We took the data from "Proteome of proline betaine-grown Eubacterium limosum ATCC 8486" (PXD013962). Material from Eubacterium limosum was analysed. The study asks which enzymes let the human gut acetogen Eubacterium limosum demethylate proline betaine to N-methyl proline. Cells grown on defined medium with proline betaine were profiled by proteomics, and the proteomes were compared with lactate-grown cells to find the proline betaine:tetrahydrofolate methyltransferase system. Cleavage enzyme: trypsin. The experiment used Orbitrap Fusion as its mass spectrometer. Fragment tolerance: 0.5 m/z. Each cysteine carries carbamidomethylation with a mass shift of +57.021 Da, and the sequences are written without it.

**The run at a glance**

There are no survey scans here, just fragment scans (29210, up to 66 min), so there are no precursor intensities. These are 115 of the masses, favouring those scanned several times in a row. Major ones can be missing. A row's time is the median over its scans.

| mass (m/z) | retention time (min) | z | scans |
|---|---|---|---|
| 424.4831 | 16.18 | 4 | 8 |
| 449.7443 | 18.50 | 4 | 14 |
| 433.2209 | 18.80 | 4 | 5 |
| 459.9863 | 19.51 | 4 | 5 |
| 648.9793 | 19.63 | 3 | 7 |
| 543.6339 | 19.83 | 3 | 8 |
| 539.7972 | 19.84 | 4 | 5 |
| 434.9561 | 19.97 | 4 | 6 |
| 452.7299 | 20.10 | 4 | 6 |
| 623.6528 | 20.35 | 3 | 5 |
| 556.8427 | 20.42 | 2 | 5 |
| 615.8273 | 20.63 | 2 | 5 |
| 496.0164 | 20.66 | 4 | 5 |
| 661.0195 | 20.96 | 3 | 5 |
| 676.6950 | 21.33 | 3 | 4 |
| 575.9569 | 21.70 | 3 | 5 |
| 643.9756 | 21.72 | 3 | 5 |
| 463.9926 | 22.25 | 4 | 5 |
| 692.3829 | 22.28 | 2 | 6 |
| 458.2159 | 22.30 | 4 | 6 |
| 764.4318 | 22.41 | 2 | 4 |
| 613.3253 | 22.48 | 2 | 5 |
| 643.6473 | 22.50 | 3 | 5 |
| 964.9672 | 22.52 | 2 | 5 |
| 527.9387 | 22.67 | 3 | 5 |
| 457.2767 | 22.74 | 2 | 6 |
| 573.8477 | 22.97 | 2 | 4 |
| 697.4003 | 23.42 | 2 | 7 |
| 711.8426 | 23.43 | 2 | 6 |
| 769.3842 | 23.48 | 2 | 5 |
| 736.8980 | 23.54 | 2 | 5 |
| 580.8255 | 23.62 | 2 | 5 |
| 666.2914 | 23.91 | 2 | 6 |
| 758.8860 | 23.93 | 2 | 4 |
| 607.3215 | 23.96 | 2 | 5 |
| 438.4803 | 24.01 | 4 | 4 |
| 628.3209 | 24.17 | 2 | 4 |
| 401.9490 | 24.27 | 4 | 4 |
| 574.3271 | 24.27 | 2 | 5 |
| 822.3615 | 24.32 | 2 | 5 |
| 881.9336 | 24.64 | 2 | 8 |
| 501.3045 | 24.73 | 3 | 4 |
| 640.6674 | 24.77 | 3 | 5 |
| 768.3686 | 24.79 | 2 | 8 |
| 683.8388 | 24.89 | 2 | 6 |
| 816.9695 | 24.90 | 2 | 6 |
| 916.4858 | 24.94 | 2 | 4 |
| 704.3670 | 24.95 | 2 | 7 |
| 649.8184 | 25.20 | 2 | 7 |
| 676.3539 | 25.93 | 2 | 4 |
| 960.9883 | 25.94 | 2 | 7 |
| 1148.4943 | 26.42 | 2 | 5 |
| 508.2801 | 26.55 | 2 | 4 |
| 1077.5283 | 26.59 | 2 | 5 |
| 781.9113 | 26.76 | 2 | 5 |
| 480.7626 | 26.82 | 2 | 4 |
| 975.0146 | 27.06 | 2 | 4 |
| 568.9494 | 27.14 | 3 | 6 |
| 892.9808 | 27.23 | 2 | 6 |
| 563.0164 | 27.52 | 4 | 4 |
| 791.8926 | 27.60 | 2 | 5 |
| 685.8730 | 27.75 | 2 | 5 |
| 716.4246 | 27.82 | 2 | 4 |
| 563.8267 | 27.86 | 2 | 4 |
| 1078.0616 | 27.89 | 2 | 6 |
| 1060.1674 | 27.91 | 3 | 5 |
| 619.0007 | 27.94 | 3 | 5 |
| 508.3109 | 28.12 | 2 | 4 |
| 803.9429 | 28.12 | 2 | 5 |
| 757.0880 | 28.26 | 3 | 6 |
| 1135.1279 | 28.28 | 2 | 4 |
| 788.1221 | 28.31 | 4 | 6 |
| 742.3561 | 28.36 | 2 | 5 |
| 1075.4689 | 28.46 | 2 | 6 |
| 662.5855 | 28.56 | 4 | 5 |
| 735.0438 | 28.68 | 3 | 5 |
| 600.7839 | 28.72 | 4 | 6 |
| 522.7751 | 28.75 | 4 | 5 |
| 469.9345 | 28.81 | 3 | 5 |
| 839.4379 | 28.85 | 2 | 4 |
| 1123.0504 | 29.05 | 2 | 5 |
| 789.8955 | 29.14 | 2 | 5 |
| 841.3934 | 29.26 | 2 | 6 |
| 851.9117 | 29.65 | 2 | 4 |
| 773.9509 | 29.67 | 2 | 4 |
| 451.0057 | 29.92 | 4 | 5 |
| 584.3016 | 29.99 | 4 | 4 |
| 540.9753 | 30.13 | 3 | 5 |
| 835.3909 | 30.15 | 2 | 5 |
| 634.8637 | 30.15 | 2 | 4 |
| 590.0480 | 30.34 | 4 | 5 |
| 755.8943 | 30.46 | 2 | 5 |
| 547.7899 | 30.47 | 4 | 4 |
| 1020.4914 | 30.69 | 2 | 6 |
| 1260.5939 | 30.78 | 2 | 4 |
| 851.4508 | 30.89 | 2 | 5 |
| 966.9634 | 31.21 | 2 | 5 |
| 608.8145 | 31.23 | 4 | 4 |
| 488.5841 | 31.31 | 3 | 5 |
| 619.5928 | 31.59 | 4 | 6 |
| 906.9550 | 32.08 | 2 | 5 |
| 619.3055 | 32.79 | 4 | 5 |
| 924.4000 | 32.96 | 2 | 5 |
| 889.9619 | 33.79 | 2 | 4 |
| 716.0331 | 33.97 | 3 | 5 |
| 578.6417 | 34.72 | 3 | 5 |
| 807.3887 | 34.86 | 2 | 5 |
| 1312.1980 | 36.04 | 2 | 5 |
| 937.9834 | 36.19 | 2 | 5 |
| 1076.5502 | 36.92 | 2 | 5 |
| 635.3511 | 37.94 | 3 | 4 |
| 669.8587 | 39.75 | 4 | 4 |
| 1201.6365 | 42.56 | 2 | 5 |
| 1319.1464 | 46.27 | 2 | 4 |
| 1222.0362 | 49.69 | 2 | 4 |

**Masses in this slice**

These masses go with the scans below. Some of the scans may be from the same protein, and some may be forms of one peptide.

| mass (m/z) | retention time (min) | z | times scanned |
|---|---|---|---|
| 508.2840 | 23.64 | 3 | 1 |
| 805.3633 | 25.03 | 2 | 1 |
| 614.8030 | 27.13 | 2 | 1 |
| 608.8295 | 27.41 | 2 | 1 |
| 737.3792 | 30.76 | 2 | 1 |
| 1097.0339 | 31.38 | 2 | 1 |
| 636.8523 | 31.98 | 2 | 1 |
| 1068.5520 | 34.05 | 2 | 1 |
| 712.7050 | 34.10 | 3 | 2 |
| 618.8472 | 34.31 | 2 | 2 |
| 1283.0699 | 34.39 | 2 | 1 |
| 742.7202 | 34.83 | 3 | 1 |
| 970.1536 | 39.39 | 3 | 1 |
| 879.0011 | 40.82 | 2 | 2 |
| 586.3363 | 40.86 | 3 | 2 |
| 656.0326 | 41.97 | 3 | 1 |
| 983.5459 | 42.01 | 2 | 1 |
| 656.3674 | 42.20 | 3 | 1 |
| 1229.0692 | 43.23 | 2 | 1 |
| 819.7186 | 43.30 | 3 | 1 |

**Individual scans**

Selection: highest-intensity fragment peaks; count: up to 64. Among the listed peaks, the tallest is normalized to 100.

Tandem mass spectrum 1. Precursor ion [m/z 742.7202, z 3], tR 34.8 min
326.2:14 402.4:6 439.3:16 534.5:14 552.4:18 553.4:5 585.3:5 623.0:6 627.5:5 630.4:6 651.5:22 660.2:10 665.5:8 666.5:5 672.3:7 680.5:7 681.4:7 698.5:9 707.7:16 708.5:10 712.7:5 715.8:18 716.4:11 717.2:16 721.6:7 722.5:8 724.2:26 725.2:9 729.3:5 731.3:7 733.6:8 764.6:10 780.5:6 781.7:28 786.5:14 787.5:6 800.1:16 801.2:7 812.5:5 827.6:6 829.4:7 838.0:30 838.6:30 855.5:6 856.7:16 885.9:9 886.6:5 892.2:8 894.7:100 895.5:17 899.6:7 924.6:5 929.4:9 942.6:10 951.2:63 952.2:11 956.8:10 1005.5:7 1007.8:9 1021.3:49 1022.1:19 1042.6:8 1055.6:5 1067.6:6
Explained peaks:
855.5 y7
1067.6 y9
660.2 y11^2
724.2 y13^2
781.7 y14^2
838.0 y15^2
894.7 y16^2
951.2 y17^2
1007.8 y18^2
326.2 b3
439.3 b4
552.4 b5
665.5 b6
534.5 y9^2 or b5-H2O
553.4 b5+i
Best hit: DPIILIDGAHNPN(+0.98)GIEYFVK - 0.85

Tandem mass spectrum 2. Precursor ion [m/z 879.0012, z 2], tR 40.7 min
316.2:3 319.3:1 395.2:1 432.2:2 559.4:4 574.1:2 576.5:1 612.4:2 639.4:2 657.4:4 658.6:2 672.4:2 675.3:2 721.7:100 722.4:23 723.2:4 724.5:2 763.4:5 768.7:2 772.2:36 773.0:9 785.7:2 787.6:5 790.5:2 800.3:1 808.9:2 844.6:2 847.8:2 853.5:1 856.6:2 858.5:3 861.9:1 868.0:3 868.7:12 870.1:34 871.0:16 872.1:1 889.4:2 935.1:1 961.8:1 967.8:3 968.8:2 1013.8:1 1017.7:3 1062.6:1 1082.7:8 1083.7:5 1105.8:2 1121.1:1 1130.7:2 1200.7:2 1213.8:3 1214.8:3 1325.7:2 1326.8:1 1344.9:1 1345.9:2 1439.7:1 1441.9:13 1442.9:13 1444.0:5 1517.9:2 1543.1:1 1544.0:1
Explained peaks:
868.7 y8
967.8 y9
1082.7 y10
1213.8 y11
1441.9 y13
721.7 y13^2
772.2 y14^2
316.2 b3
790.5 b7
1325.7 b12
657.4 b6-H2O
870.1 precursor-H2O^2
968.8 y9+i
1083.7 y10+i
1442.9 y13+i
Best hit: TLTPMMDVPIILLTAK - 0.99

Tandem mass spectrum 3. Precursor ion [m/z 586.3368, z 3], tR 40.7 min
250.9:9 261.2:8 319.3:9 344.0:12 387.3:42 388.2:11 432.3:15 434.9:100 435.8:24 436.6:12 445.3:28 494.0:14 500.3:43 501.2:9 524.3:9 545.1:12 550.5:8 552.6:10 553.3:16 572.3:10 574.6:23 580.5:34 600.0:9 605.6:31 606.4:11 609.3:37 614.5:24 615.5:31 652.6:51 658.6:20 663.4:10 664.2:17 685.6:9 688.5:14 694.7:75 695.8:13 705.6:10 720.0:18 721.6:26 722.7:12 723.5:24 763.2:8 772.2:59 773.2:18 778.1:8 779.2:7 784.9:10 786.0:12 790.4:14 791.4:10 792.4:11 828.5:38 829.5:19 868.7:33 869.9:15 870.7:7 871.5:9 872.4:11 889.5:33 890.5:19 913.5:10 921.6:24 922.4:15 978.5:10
Same neutral mass as scan 2, in a different charge state and at about the same time. Shared peaks include scan 2's b7, y8, y13^2 and y14^2.
Explained peaks:
319.3 y3
432.3 y4
658.6 y6
868.7 y8
434.9 y8^2
721.6 y13^2
772.2 y14^2
828.5 y15^2
790.4 b7
889.5 b8
445.3 b8^2
494.0 b9^2
550.5 b10^2
663.4 b12^2
720.0 b13^2
763.2 y14-H2O^2
580.5 precursor-H2O^3
869.9 y8+i
890.5 b8+i
Best hit: TLTPMMDVPIILLTAK - 0.99

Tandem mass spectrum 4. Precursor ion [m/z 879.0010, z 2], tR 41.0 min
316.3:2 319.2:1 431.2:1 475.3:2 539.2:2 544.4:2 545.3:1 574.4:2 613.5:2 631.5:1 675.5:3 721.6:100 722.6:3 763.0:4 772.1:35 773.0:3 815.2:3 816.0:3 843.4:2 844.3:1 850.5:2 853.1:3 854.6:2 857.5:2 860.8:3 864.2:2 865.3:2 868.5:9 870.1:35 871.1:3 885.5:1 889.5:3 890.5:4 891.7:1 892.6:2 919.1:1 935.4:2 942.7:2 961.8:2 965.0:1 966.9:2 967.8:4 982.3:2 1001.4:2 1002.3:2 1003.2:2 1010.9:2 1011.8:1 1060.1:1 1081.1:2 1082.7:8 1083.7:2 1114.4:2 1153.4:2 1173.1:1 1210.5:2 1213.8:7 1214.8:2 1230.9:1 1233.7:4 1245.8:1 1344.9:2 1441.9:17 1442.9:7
The same precursor as scan 2 and at about the same time. Recurring here: scan 2's b3, y8, y9, y10, y11, y13, y13^2 and y14^2.
Explained peaks:
868.5 y8
967.8 y9
1082.7 y10
1213.8 y11
1441.9 y13
721.6 y13^2
772.1 y14^2
316.3 b3
675.5 b6
889.5 b8
763.0 y14-H2O^2
870.1 precursor-H2O^2
1083.7 y10+i
1214.8 y11+i
1442.9 y13+i
Best hit: TLTPMMDVPIILLTAK - 0.99

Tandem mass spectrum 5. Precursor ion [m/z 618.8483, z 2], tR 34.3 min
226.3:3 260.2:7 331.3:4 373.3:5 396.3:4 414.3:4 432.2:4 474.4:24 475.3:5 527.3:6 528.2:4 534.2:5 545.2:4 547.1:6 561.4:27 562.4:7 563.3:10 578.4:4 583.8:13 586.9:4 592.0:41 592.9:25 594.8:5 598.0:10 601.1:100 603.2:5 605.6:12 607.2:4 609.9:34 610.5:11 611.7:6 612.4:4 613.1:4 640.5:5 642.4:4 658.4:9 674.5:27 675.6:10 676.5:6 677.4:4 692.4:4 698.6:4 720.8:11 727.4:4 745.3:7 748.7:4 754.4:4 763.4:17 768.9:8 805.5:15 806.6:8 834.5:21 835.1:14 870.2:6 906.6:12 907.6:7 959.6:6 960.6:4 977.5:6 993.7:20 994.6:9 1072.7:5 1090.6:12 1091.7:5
Explained peaks:
260.2 y2
373.3 y3
474.4 y4
561.4 y5
674.5 y6
805.5 y7
906.6 y8
993.7 y9
547.1 y10^2
331.3 b4
432.2 b5
563.3 b6
763.4 b8
977.5 b10
1090.6 b11
226.3 b3-H2O
414.3 b5-H2O
545.2 b6-H2O
658.4 b7-H2O
745.3 b8-H2O
959.6 b10-H2O
609.9 precursor-H2O^2
475.3 y4+i
562.4 y5+i
675.6 y6+i
806.6 y7+i
907.6 y8+i
960.6 b10-H2O+i
994.6 y9+i
1091.7 b11+i
Best hit: GSVSTMLSTILK - 0.99

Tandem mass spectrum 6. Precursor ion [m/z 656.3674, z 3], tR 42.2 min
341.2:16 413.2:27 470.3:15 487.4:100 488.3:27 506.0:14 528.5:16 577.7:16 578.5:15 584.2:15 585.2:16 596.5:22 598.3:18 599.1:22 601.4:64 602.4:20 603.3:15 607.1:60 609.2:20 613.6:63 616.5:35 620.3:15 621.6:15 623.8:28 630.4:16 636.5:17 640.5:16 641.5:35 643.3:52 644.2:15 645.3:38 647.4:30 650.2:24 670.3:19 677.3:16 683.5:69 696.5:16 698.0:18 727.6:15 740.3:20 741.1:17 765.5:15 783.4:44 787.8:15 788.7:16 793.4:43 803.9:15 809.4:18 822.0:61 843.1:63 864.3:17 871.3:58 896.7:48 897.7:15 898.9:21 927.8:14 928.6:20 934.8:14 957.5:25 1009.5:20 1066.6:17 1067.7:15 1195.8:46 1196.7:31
Explained peaks:
487.4 y4
601.4 y5
957.5 y9
898.9 y17^2
413.2 b4
613.6 b6
670.3 b7
783.4 b8
896.7 b9
1066.6 b11
1195.8 b12
598.3 b12^2
683.5 b14^2
765.5 b8-H2O
470.3 y4-NH3 or y9-H2O^2
650.2 precursor-H2O^3
488.3 y4+i
602.4 y5+i
897.7 b9+i
1067.7 b11+i
1196.7 b12+i
Best hit: LGLESIGLLLGELGNPQDK selected as M+1 - 0.99

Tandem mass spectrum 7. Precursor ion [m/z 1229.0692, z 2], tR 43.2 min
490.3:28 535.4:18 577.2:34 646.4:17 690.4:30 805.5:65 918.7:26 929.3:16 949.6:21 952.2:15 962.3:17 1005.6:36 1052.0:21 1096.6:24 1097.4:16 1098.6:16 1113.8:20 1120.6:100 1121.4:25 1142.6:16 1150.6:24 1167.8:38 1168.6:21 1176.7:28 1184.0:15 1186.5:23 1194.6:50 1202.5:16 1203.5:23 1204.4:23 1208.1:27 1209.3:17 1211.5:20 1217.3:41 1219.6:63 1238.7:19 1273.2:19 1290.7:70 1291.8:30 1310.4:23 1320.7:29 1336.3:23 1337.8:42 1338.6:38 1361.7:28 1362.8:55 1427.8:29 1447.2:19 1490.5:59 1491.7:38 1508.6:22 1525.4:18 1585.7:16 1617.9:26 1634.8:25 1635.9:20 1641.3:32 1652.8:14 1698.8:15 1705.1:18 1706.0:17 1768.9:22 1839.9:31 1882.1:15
Explained peaks:
490.3 y4
577.2 y5
690.4 y6
805.5 y7
1005.6 y9
1120.6 y10
1219.6 y11
1290.7 y12
1361.7 y13
1096.6 b9
1167.8 b10
1238.7 b11
1337.8 b12
1652.8 b15
949.6 b8-H2O
1150.6 b10-NH3
1320.7 b12-NH3
1634.8 b15-H2O
1097.4 b9+i
1121.4 y10+i
1168.6 b10+i
1291.8 y12+i
1338.6 b12+i
1635.9 b15-H2O+i
Best hit: NVNFYDTIEAAVDSIDLSAEDR - 0.99

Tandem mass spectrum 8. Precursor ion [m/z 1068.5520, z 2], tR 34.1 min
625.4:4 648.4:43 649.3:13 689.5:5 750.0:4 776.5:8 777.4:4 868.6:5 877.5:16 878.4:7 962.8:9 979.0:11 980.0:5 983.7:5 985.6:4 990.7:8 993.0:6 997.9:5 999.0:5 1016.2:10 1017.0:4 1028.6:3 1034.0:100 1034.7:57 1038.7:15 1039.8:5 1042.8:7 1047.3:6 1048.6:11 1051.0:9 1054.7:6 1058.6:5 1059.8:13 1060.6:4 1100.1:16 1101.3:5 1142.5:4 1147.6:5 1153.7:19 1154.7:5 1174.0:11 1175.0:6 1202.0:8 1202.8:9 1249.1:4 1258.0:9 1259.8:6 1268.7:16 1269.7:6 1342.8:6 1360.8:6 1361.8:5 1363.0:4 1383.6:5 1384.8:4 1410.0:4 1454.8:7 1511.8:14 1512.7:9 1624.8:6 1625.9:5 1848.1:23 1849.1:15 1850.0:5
Explained peaks:
648.4 y5
776.5 y6
990.7 y8
1153.7 y9
1268.7 y10
1383.6 y11
1454.8 y12
1511.8 y13
1624.8 y14
962.8 y17^2
625.4 b6
868.6 b9
983.7 b10
1259.8 b12
1360.8 b13
1848.1 b17
1342.8 b13-H2O
877.5 y7 or y15^2
1059.8 precursor-H2O^2
649.3 y5+i
777.4 y6+i
1154.7 y9+i
1269.7 y10+i
1361.8 b13+i
1512.7 y13+i
1625.9 y14+i
1849.1 b17+i
Best hit: VLGLELGADDYLTKPFDNR - 0.99

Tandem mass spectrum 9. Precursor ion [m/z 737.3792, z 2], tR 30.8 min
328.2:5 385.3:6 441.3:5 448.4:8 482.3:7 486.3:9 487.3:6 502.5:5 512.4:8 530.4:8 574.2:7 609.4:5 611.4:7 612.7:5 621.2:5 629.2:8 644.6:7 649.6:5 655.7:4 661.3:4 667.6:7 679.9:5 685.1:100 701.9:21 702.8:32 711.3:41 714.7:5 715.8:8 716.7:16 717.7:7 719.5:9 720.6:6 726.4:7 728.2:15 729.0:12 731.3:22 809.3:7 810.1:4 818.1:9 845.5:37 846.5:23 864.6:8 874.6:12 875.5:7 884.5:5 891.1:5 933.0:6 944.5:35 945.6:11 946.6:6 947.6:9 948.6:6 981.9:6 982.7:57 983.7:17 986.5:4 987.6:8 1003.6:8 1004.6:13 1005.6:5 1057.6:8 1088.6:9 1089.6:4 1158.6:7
Explained peaks:
448.4 y3
731.3 y6
845.5 y7
944.5 y8
1057.6 y9
1158.6 y10
701.9 y12^2
530.4 b5
512.4 b5-H2O
611.4 b6-H2O
726.4 b7-NH3
502.5 a5
846.5 y7+i
945.6 y8+i
Best hit: APFTIVNPADICR - 0.99

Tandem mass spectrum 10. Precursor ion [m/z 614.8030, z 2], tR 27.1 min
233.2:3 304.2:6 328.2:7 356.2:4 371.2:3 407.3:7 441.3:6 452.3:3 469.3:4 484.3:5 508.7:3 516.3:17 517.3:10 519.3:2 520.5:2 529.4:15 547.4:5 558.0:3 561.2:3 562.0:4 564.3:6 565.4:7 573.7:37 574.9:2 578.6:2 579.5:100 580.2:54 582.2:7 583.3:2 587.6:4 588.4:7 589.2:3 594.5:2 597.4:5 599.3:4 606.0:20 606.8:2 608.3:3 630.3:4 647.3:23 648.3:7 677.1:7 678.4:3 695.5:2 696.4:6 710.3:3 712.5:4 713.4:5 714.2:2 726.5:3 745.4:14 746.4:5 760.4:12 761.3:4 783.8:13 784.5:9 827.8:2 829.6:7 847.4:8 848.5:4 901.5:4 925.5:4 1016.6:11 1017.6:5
Explained peaks:
304.2 y2
516.3 y4
647.3 y5
760.4 y6
847.4 y7
529.4 y9^2
469.3 b5
713.4 b7
925.5 b9
630.3 y5-NH3
452.3 b5-NH3
564.3 b6-H2O
565.4 b6-NH3
695.5 b7-H2O
696.4 b7-NH3
441.3 a5
606.0 precursor-H2O^2
648.3 y5+i
761.3 y6+i
848.5 y7+i
Best hit: NGPLSIMPDER - 0.99

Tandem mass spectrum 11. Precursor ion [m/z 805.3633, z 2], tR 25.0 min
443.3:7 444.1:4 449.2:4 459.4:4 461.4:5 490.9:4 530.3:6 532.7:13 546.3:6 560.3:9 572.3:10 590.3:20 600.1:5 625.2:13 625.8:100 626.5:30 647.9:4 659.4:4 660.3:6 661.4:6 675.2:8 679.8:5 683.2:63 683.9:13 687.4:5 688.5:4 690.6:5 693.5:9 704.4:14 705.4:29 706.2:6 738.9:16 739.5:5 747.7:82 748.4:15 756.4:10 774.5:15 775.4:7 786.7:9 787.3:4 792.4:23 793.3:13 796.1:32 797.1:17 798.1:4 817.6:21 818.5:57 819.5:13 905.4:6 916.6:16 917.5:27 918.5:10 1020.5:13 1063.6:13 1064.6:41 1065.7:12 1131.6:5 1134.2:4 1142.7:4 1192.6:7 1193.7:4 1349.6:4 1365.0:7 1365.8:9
Explained peaks:
704.4 y6
817.6 y7
683.9 y12^2
747.7 y13^2
687.4 y6-NH3
1131.6 y10-NH3
1349.6 y12-NH3
796.1 precursor-H2O^2
Best hit: DKSMEAMIANDQEK - 0.50

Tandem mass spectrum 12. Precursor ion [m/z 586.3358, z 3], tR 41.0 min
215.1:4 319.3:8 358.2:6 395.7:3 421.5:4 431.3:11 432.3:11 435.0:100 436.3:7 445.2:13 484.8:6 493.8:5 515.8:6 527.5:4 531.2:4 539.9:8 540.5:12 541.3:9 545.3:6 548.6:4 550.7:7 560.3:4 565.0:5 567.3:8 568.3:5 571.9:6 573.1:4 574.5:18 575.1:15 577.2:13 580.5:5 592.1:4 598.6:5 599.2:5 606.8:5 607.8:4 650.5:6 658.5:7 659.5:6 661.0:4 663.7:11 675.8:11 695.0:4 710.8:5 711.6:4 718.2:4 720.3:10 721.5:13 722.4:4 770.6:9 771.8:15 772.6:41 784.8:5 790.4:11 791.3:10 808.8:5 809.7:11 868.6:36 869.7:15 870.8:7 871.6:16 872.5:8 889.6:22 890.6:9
The same neutral mass as scan 4, at another charge and at about the same time. The peaks in common include scan 4's b8, y8 and y13^2.
Explained peaks:
319.3 y3
545.3 y5
658.5 y6
868.6 y8
435.0 y8^2
721.5 y13^2
215.1 b2
790.4 b7
889.6 b8
445.2 b8^2
663.7 b12^2
720.3 b13^2
770.6 b14^2
871.6 b8-H2O
771.8 y7 or y14^2
869.7 y8+i
872.5 b8-H2O+i
890.6 b8+i
Best hit: TLTPMMDVPIILLTAK - 0.99

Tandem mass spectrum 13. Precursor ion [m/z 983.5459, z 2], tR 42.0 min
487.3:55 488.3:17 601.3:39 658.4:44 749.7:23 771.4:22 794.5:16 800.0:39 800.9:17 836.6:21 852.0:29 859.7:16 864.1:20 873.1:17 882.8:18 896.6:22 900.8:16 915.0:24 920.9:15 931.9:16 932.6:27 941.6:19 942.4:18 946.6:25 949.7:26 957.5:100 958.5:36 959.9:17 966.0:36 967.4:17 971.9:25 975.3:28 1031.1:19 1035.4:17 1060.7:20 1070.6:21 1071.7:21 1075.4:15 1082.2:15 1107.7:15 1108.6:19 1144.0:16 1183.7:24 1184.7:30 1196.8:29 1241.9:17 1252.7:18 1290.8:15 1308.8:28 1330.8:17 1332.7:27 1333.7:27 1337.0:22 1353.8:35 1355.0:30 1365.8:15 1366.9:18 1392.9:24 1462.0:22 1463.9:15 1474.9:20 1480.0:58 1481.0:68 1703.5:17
Explained peaks:
487.3 y4
601.3 y5
658.4 y6
771.4 y7
957.5 y9
1070.6 y10
1183.7 y11
1353.8 y13
896.6 b9
1308.8 b13
1365.8 b14
1480.0 b15
1290.8 b13-H2O
488.3 y4+i
958.5 y9+i
1355.0 y13+i
Best hit: LGLESIGLLLGELGNPQDK - 0.99

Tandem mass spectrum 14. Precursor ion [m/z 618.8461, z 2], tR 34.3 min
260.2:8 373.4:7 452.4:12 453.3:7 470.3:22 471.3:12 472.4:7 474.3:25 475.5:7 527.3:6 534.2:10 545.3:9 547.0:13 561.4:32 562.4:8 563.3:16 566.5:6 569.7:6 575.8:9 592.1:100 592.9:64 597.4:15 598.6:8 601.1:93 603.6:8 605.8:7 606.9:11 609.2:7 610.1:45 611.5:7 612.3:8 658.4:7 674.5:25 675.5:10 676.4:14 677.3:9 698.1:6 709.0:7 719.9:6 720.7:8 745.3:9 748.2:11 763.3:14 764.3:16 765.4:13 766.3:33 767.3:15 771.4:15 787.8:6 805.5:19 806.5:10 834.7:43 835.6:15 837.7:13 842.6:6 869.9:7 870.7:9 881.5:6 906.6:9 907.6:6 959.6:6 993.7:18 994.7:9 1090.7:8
Same precursor as scan 5 and at about the same time. The peaks in common include scan 5's y3, y4, y5, y6, y7, y8, y9 and y10^2.
Explained peaks:
260.2 y2
373.4 y3
474.3 y4
561.4 y5
674.5 y6
805.5 y7
906.6 y8
993.7 y9
547.0 y10^2
563.3 b6
676.4 b7
763.3 b8
1090.7 b11
545.3 b6-H2O
658.4 b7-H2O
745.3 b8-H2O
959.6 b10-H2O
610.1 precursor-H2O^2
475.5 y4+i
562.4 y5+i
675.5 y6+i
806.5 y7+i
907.6 y8+i
994.7 y9+i
Best hit: GSVSTMLSTILK - 0.99

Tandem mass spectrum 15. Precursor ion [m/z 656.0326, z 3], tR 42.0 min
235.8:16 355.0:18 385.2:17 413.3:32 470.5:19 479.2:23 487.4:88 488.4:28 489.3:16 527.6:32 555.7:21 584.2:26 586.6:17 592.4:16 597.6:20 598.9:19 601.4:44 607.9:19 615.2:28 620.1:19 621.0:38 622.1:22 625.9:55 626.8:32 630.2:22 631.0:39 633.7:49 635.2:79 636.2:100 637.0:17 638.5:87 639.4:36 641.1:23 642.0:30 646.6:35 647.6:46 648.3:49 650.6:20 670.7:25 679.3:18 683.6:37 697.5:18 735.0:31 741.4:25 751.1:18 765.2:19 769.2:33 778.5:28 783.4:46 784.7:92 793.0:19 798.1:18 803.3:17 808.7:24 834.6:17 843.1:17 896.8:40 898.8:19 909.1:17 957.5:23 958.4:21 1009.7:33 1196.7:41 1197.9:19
The same neutral mass as scan 13, at another charge and at about the same time. The peaks in common include scan 13's b9, y4, y5 and y9.
Explained peaks:
487.4 y4
601.4 y5
957.5 y9
479.2 y9^2
592.4 y11^2
898.8 y17^2
413.3 b4
783.4 b8
896.8 b9
1009.7 b10
683.6 b14^2
470.5 y9-H2O^2
488.4 y4+i
Best hit: LGLESIGLLLGELGNPQDK - 0.90

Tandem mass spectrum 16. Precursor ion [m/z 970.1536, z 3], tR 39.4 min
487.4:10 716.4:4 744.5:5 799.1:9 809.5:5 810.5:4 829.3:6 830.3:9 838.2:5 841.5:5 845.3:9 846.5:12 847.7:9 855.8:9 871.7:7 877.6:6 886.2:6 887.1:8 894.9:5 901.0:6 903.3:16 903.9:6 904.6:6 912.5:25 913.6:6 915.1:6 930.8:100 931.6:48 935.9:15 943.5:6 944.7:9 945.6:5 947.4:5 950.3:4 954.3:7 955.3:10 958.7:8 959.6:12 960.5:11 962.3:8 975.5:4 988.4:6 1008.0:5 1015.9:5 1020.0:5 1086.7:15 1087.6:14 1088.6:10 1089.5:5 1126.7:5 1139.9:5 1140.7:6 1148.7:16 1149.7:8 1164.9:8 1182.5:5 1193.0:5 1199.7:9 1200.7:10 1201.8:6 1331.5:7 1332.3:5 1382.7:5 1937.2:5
Explained peaks: no ion series assigned
Best hit: no reliable match

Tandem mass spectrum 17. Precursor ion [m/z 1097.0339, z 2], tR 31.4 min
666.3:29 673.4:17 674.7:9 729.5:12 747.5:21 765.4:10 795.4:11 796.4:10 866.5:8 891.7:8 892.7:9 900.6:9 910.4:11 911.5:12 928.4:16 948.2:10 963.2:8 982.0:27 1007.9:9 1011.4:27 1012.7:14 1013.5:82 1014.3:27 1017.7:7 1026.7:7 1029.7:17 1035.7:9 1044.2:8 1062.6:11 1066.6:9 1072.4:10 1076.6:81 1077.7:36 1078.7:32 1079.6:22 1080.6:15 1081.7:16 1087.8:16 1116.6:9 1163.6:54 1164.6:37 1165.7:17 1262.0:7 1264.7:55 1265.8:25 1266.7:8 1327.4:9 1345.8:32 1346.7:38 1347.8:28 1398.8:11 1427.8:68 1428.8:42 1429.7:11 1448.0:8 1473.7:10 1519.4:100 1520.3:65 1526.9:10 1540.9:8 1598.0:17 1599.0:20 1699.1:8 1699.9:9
Explained peaks:
666.3 y5
795.4 y6
1076.6 y9
1163.6 y10
1264.7 y11
1427.8 y12
1540.9 y13
982.0 y17^2
765.4 b8
928.4 b9
1116.6 b11
1526.9 b15
891.7 y16-H2O^2
747.5 b8-H2O
910.4 b9-H2O
1011.4 b10-H2O
900.6 y16^2 or a9
1087.8 precursor-H2O^2
1077.7 y9+i
1164.6 y10+i
1265.8 y11+i
1428.8 y12+i
Best hit: TAGYTTGLYTSPALETFNER selected as M+1 - 0.99

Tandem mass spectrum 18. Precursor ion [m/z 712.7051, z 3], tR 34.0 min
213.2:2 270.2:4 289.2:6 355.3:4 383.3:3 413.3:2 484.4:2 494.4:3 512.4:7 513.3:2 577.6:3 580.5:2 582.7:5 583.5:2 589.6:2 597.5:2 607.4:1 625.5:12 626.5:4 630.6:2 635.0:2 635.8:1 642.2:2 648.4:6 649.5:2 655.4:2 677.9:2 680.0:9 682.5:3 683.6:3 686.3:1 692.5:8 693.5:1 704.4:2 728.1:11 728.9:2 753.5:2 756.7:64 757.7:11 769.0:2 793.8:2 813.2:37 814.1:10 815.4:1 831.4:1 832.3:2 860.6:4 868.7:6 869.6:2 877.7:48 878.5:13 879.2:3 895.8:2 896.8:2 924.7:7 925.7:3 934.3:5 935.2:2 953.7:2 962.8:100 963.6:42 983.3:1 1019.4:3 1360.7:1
Same neutral mass as scan 8, in a different charge state and at about the same time. Recurring here: scan 8's b6, y5 and y17^2.
Explained peaks:
289.2 y2
648.4 y5
577.6 y9^2
635.0 y10^2
692.5 y11^2
728.1 y12^2
756.7 y13^2
813.2 y14^2
877.7 y15^2
934.3 y16^2
962.8 y17^2
680.0 y18^3
213.2 b2
270.2 b3
383.3 b4
512.4 b5
625.5 b6
682.5 b7
753.5 b8
924.7 b17^2
860.6 y7-NH3
494.4 b5-H2O
597.5 a6
513.3 b5+i
626.5 b6+i
649.5 y5+i
Best hit: VLGLELGADDYLTKPFDNR - 0.99

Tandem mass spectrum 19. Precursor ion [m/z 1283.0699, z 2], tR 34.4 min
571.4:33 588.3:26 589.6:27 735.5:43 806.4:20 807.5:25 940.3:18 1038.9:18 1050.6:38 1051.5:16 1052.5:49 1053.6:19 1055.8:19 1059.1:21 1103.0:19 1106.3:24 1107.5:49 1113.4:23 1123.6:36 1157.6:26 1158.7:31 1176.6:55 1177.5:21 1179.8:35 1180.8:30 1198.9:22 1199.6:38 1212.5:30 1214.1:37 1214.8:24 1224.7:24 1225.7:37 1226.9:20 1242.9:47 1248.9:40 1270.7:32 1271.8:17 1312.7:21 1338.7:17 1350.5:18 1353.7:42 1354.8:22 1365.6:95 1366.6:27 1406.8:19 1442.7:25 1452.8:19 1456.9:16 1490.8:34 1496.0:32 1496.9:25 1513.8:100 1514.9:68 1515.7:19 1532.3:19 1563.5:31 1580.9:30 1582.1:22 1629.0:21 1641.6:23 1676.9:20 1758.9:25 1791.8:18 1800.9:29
Explained peaks:
1052.5 y9
1123.6 y10
1224.7 y11
1353.7 y12
1452.8 y13
1580.9 y14
1800.9 y16
1113.4 b9
1212.5 b10
1442.7 b12
1513.8 b13
1676.9 b14
1791.8 b15
571.4 y5-H2O
1053.6 y9+i
1354.8 y12+i
1514.9 b13+i
Best hit: MELDFEGYQVETAYDGQEAIEK - 0.99

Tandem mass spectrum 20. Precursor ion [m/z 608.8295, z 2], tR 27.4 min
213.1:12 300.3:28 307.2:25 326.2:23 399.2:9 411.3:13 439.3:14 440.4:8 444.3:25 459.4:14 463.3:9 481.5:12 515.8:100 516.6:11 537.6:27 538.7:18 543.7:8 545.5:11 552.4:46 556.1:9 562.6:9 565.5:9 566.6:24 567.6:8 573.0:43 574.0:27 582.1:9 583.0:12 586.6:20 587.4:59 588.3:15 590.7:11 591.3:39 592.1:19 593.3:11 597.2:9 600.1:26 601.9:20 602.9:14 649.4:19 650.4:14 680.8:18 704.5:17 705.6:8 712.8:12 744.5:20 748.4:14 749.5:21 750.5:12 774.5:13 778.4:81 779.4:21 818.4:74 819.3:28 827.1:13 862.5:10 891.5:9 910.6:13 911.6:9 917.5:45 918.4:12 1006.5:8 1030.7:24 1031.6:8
Explained peaks:
307.2 y2
444.3 y3
591.3 y4
704.5 y5
818.4 y6
917.5 y7
459.4 y7^2
1030.7 y8
515.8 y8^2
565.5 y9^2
300.3 b3
399.2 b4
910.6 b8
600.1 precursor-H2O^2
592.1 y4+i
705.6 y5+i
819.3 y6+i
911.6 b8+i
918.4 y7+i
1031.6 y8+i
Best hit: SVIVNLFHCK - 0.99

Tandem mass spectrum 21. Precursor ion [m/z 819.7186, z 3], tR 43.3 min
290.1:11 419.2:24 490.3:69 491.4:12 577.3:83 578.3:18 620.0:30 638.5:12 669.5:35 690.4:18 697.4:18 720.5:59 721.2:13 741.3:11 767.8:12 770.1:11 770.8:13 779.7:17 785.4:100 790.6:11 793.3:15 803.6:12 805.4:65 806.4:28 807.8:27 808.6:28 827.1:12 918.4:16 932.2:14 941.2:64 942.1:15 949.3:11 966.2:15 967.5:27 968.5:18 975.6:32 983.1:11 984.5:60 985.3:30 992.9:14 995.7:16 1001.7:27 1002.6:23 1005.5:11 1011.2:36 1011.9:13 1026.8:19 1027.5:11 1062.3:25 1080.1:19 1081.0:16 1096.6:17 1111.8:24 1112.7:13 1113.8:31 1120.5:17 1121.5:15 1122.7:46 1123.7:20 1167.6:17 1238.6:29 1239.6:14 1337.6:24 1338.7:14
Same neutral mass as scan 7, at another charge and at about the same time. Recurring here: scan 7's b11, b12, y4, y5, y6, y7, y9 and y10.
Explained peaks:
290.1 y2
419.2 y3
490.3 y4
577.3 y5
690.4 y6
805.4 y7
918.4 y8
1005.5 y9
1120.5 y10
1122.7 y20^2
638.5 b5
967.5 b8
1096.6 b9
1167.6 b10
1238.6 b11
620.0 b11^2
1337.6 b12
669.5 b12^2
827.1 b15^2
941.2 b17^2
984.5 b18^2
983.1 y18-H2O^2
975.6 b18-H2O^2
1011.2 b19-H2O^2
491.4 y4+i
578.3 y5+i
806.4 y7+i
968.5 b8+i
1121.5 y10+i
1239.6 b11+i
1338.7 b12+i
Best hit: NVNFYDTIEAAVDSIDLSAEDR - 0.99

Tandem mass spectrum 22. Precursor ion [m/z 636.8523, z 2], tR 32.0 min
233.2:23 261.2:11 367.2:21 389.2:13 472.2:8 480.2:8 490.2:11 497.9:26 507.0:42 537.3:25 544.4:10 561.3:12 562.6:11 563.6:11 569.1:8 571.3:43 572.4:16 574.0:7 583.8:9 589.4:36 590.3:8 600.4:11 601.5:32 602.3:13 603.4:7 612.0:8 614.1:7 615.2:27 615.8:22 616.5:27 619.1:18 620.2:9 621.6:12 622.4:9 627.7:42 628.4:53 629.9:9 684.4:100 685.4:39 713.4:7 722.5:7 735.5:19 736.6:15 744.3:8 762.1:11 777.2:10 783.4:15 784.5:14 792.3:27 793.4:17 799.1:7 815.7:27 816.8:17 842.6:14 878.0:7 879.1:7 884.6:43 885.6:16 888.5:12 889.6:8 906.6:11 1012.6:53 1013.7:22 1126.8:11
Explained peaks:
367.2 y3
480.2 y4
537.3 y5
684.4 y6
783.4 y7
884.6 y8
1012.6 y9
507.0 y9^2
261.2 b2
389.2 b3
490.2 b4
589.4 b5
906.6 b8
472.2 b4-H2O
571.3 b5-H2O
888.5 b8-H2O
233.2 a2
561.3 a5
627.7 precursor-H2O^2
590.3 b5+i
685.4 y6+i
885.6 y8+i
1013.7 y9+i
Best hit: FIQTVFGIGYK - 0.99

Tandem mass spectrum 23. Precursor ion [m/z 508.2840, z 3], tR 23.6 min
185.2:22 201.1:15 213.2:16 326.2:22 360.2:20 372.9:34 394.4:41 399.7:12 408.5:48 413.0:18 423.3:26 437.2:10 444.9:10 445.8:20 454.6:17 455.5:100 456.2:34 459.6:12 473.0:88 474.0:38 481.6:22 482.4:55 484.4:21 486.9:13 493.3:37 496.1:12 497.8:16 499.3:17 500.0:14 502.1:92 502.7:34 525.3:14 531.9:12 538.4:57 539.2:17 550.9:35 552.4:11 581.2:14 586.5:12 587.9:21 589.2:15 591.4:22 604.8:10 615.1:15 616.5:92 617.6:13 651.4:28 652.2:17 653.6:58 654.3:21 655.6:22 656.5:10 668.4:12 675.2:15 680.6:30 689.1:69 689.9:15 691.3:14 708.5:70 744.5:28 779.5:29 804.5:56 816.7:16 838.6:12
Explained peaks:
423.3 y3
538.4 y4
651.4 y5
708.5 y6
779.5 y7
552.4 y11^2
616.5 y12^2
680.6 y13^2
744.5 b7
372.9 b7^2
408.5 b8^2
493.3 b10^2
550.9 b11^2
675.2 b13^2
502.7 precursor-H2O^3
539.2 y4+i
Best hit: YKKPGGIAGLDTFR - 0.99

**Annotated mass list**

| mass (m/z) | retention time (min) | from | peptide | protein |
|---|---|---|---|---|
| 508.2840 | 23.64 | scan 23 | YKKPGGIAGLDTFR | tetrahydrofolate synthase (A0AAC9QQY6) |
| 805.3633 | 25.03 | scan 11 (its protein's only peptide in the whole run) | DKSMEAMIANDQEK (only a guess) | Phosphoadenosine phosphosulphate reductase domain-containing protein (A0A6N3G2I2), if the peptide is right (rests on one peptide) |
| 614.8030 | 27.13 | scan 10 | NGPLSIMPDER | Stage 0 sporulation protein A homolog (A0AAC9W3T0) |
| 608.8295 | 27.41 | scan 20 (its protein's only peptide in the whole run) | SVIVNLFHCK | Stage 0 sporulation protein A homolog (A0ABT5UNI8) (rests on one peptide) |
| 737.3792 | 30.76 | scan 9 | APFTIVNPADICR | tetrahydrofolate synthase (A0AAC9QQY6) |
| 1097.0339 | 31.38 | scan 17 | TAGYTTGLYTSPALETFNER selected as M+1 | tetrahydrofolate synthase (A0AAC9QQY6) |
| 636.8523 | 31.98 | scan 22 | FIQTVFGIGYK | Stage 0 sporulation protein A homolog (A0AAC9W3T0) |
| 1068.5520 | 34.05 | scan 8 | VLGLELGADDYLTKPFDNR | Stage 0 sporulation protein A homolog (A0AAC9W3T0) |
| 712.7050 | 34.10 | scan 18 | VLGLELGADDYLTKPFDNR | Stage 0 sporulation protein A homolog (A0AAC9W3T0) |
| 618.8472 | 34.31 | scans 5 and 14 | GSVSTMLSTILK | tetrahydrofolate synthase (A0AAC9QQY6) |
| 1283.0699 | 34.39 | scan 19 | MELDFEGYQVETAYDGQEAIEK | Stage 0 sporulation protein A homolog (A0AAC9W3T0) |
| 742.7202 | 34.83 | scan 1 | DPIILIDGAHNPN(+0.98)GIEYFVK | tetrahydrofolate synthase (A0AAC9QQY6) |
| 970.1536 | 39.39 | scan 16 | not assigned | - |
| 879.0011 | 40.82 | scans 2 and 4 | TLTPMMDVPIILLTAK | Stage 0 sporulation protein A homolog (A0AAC9W3T0) |
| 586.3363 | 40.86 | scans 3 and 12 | TLTPMMDVPIILLTAK | Stage 0 sporulation protein A homolog (A0AAC9W3T0) |
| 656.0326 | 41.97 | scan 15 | LGLESIGLLLGELGNPQDK | tetrahydrofolate synthase (A0AAC9QQY6) |
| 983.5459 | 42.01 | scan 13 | LGLESIGLLLGELGNPQDK | tetrahydrofolate synthase (A0AAC9QQY6) |
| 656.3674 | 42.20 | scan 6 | LGLESIGLLLGELGNPQDK selected as M+1 | tetrahydrofolate synthase (A0AAC9QQY6) |
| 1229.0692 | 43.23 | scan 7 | NVNFYDTIEAAVDSIDLSAEDR | tetrahydrofolate synthase (A0AAC9QQY6) |
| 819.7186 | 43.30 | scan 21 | NVNFYDTIEAAVDSIDLSAEDR | tetrahydrofolate synthase (A0AAC9QQY6) |

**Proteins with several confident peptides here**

- Scans 1, 5, 6, 7, 9, 13, 14, 15, 17, 21 and 23: 7 peptides of tetrahydrofolate synthase (B2M23_00240, A0AAC9QQY6). These scans cover residues 20-38, 51-82, 217-229, 241-254, 307-326 and 390-411 of its 438 residues.
- Scans 2, 3, 4, 8, 10, 12, 18, 19 and 22: 5 peptides of Stage 0 sporulation protein A homolog (B2M23_14090, A0AAC9W3T0). These scans cover residues 20-41, 67-82, 89-107, 135-145 and 214-224 of its 228 residues.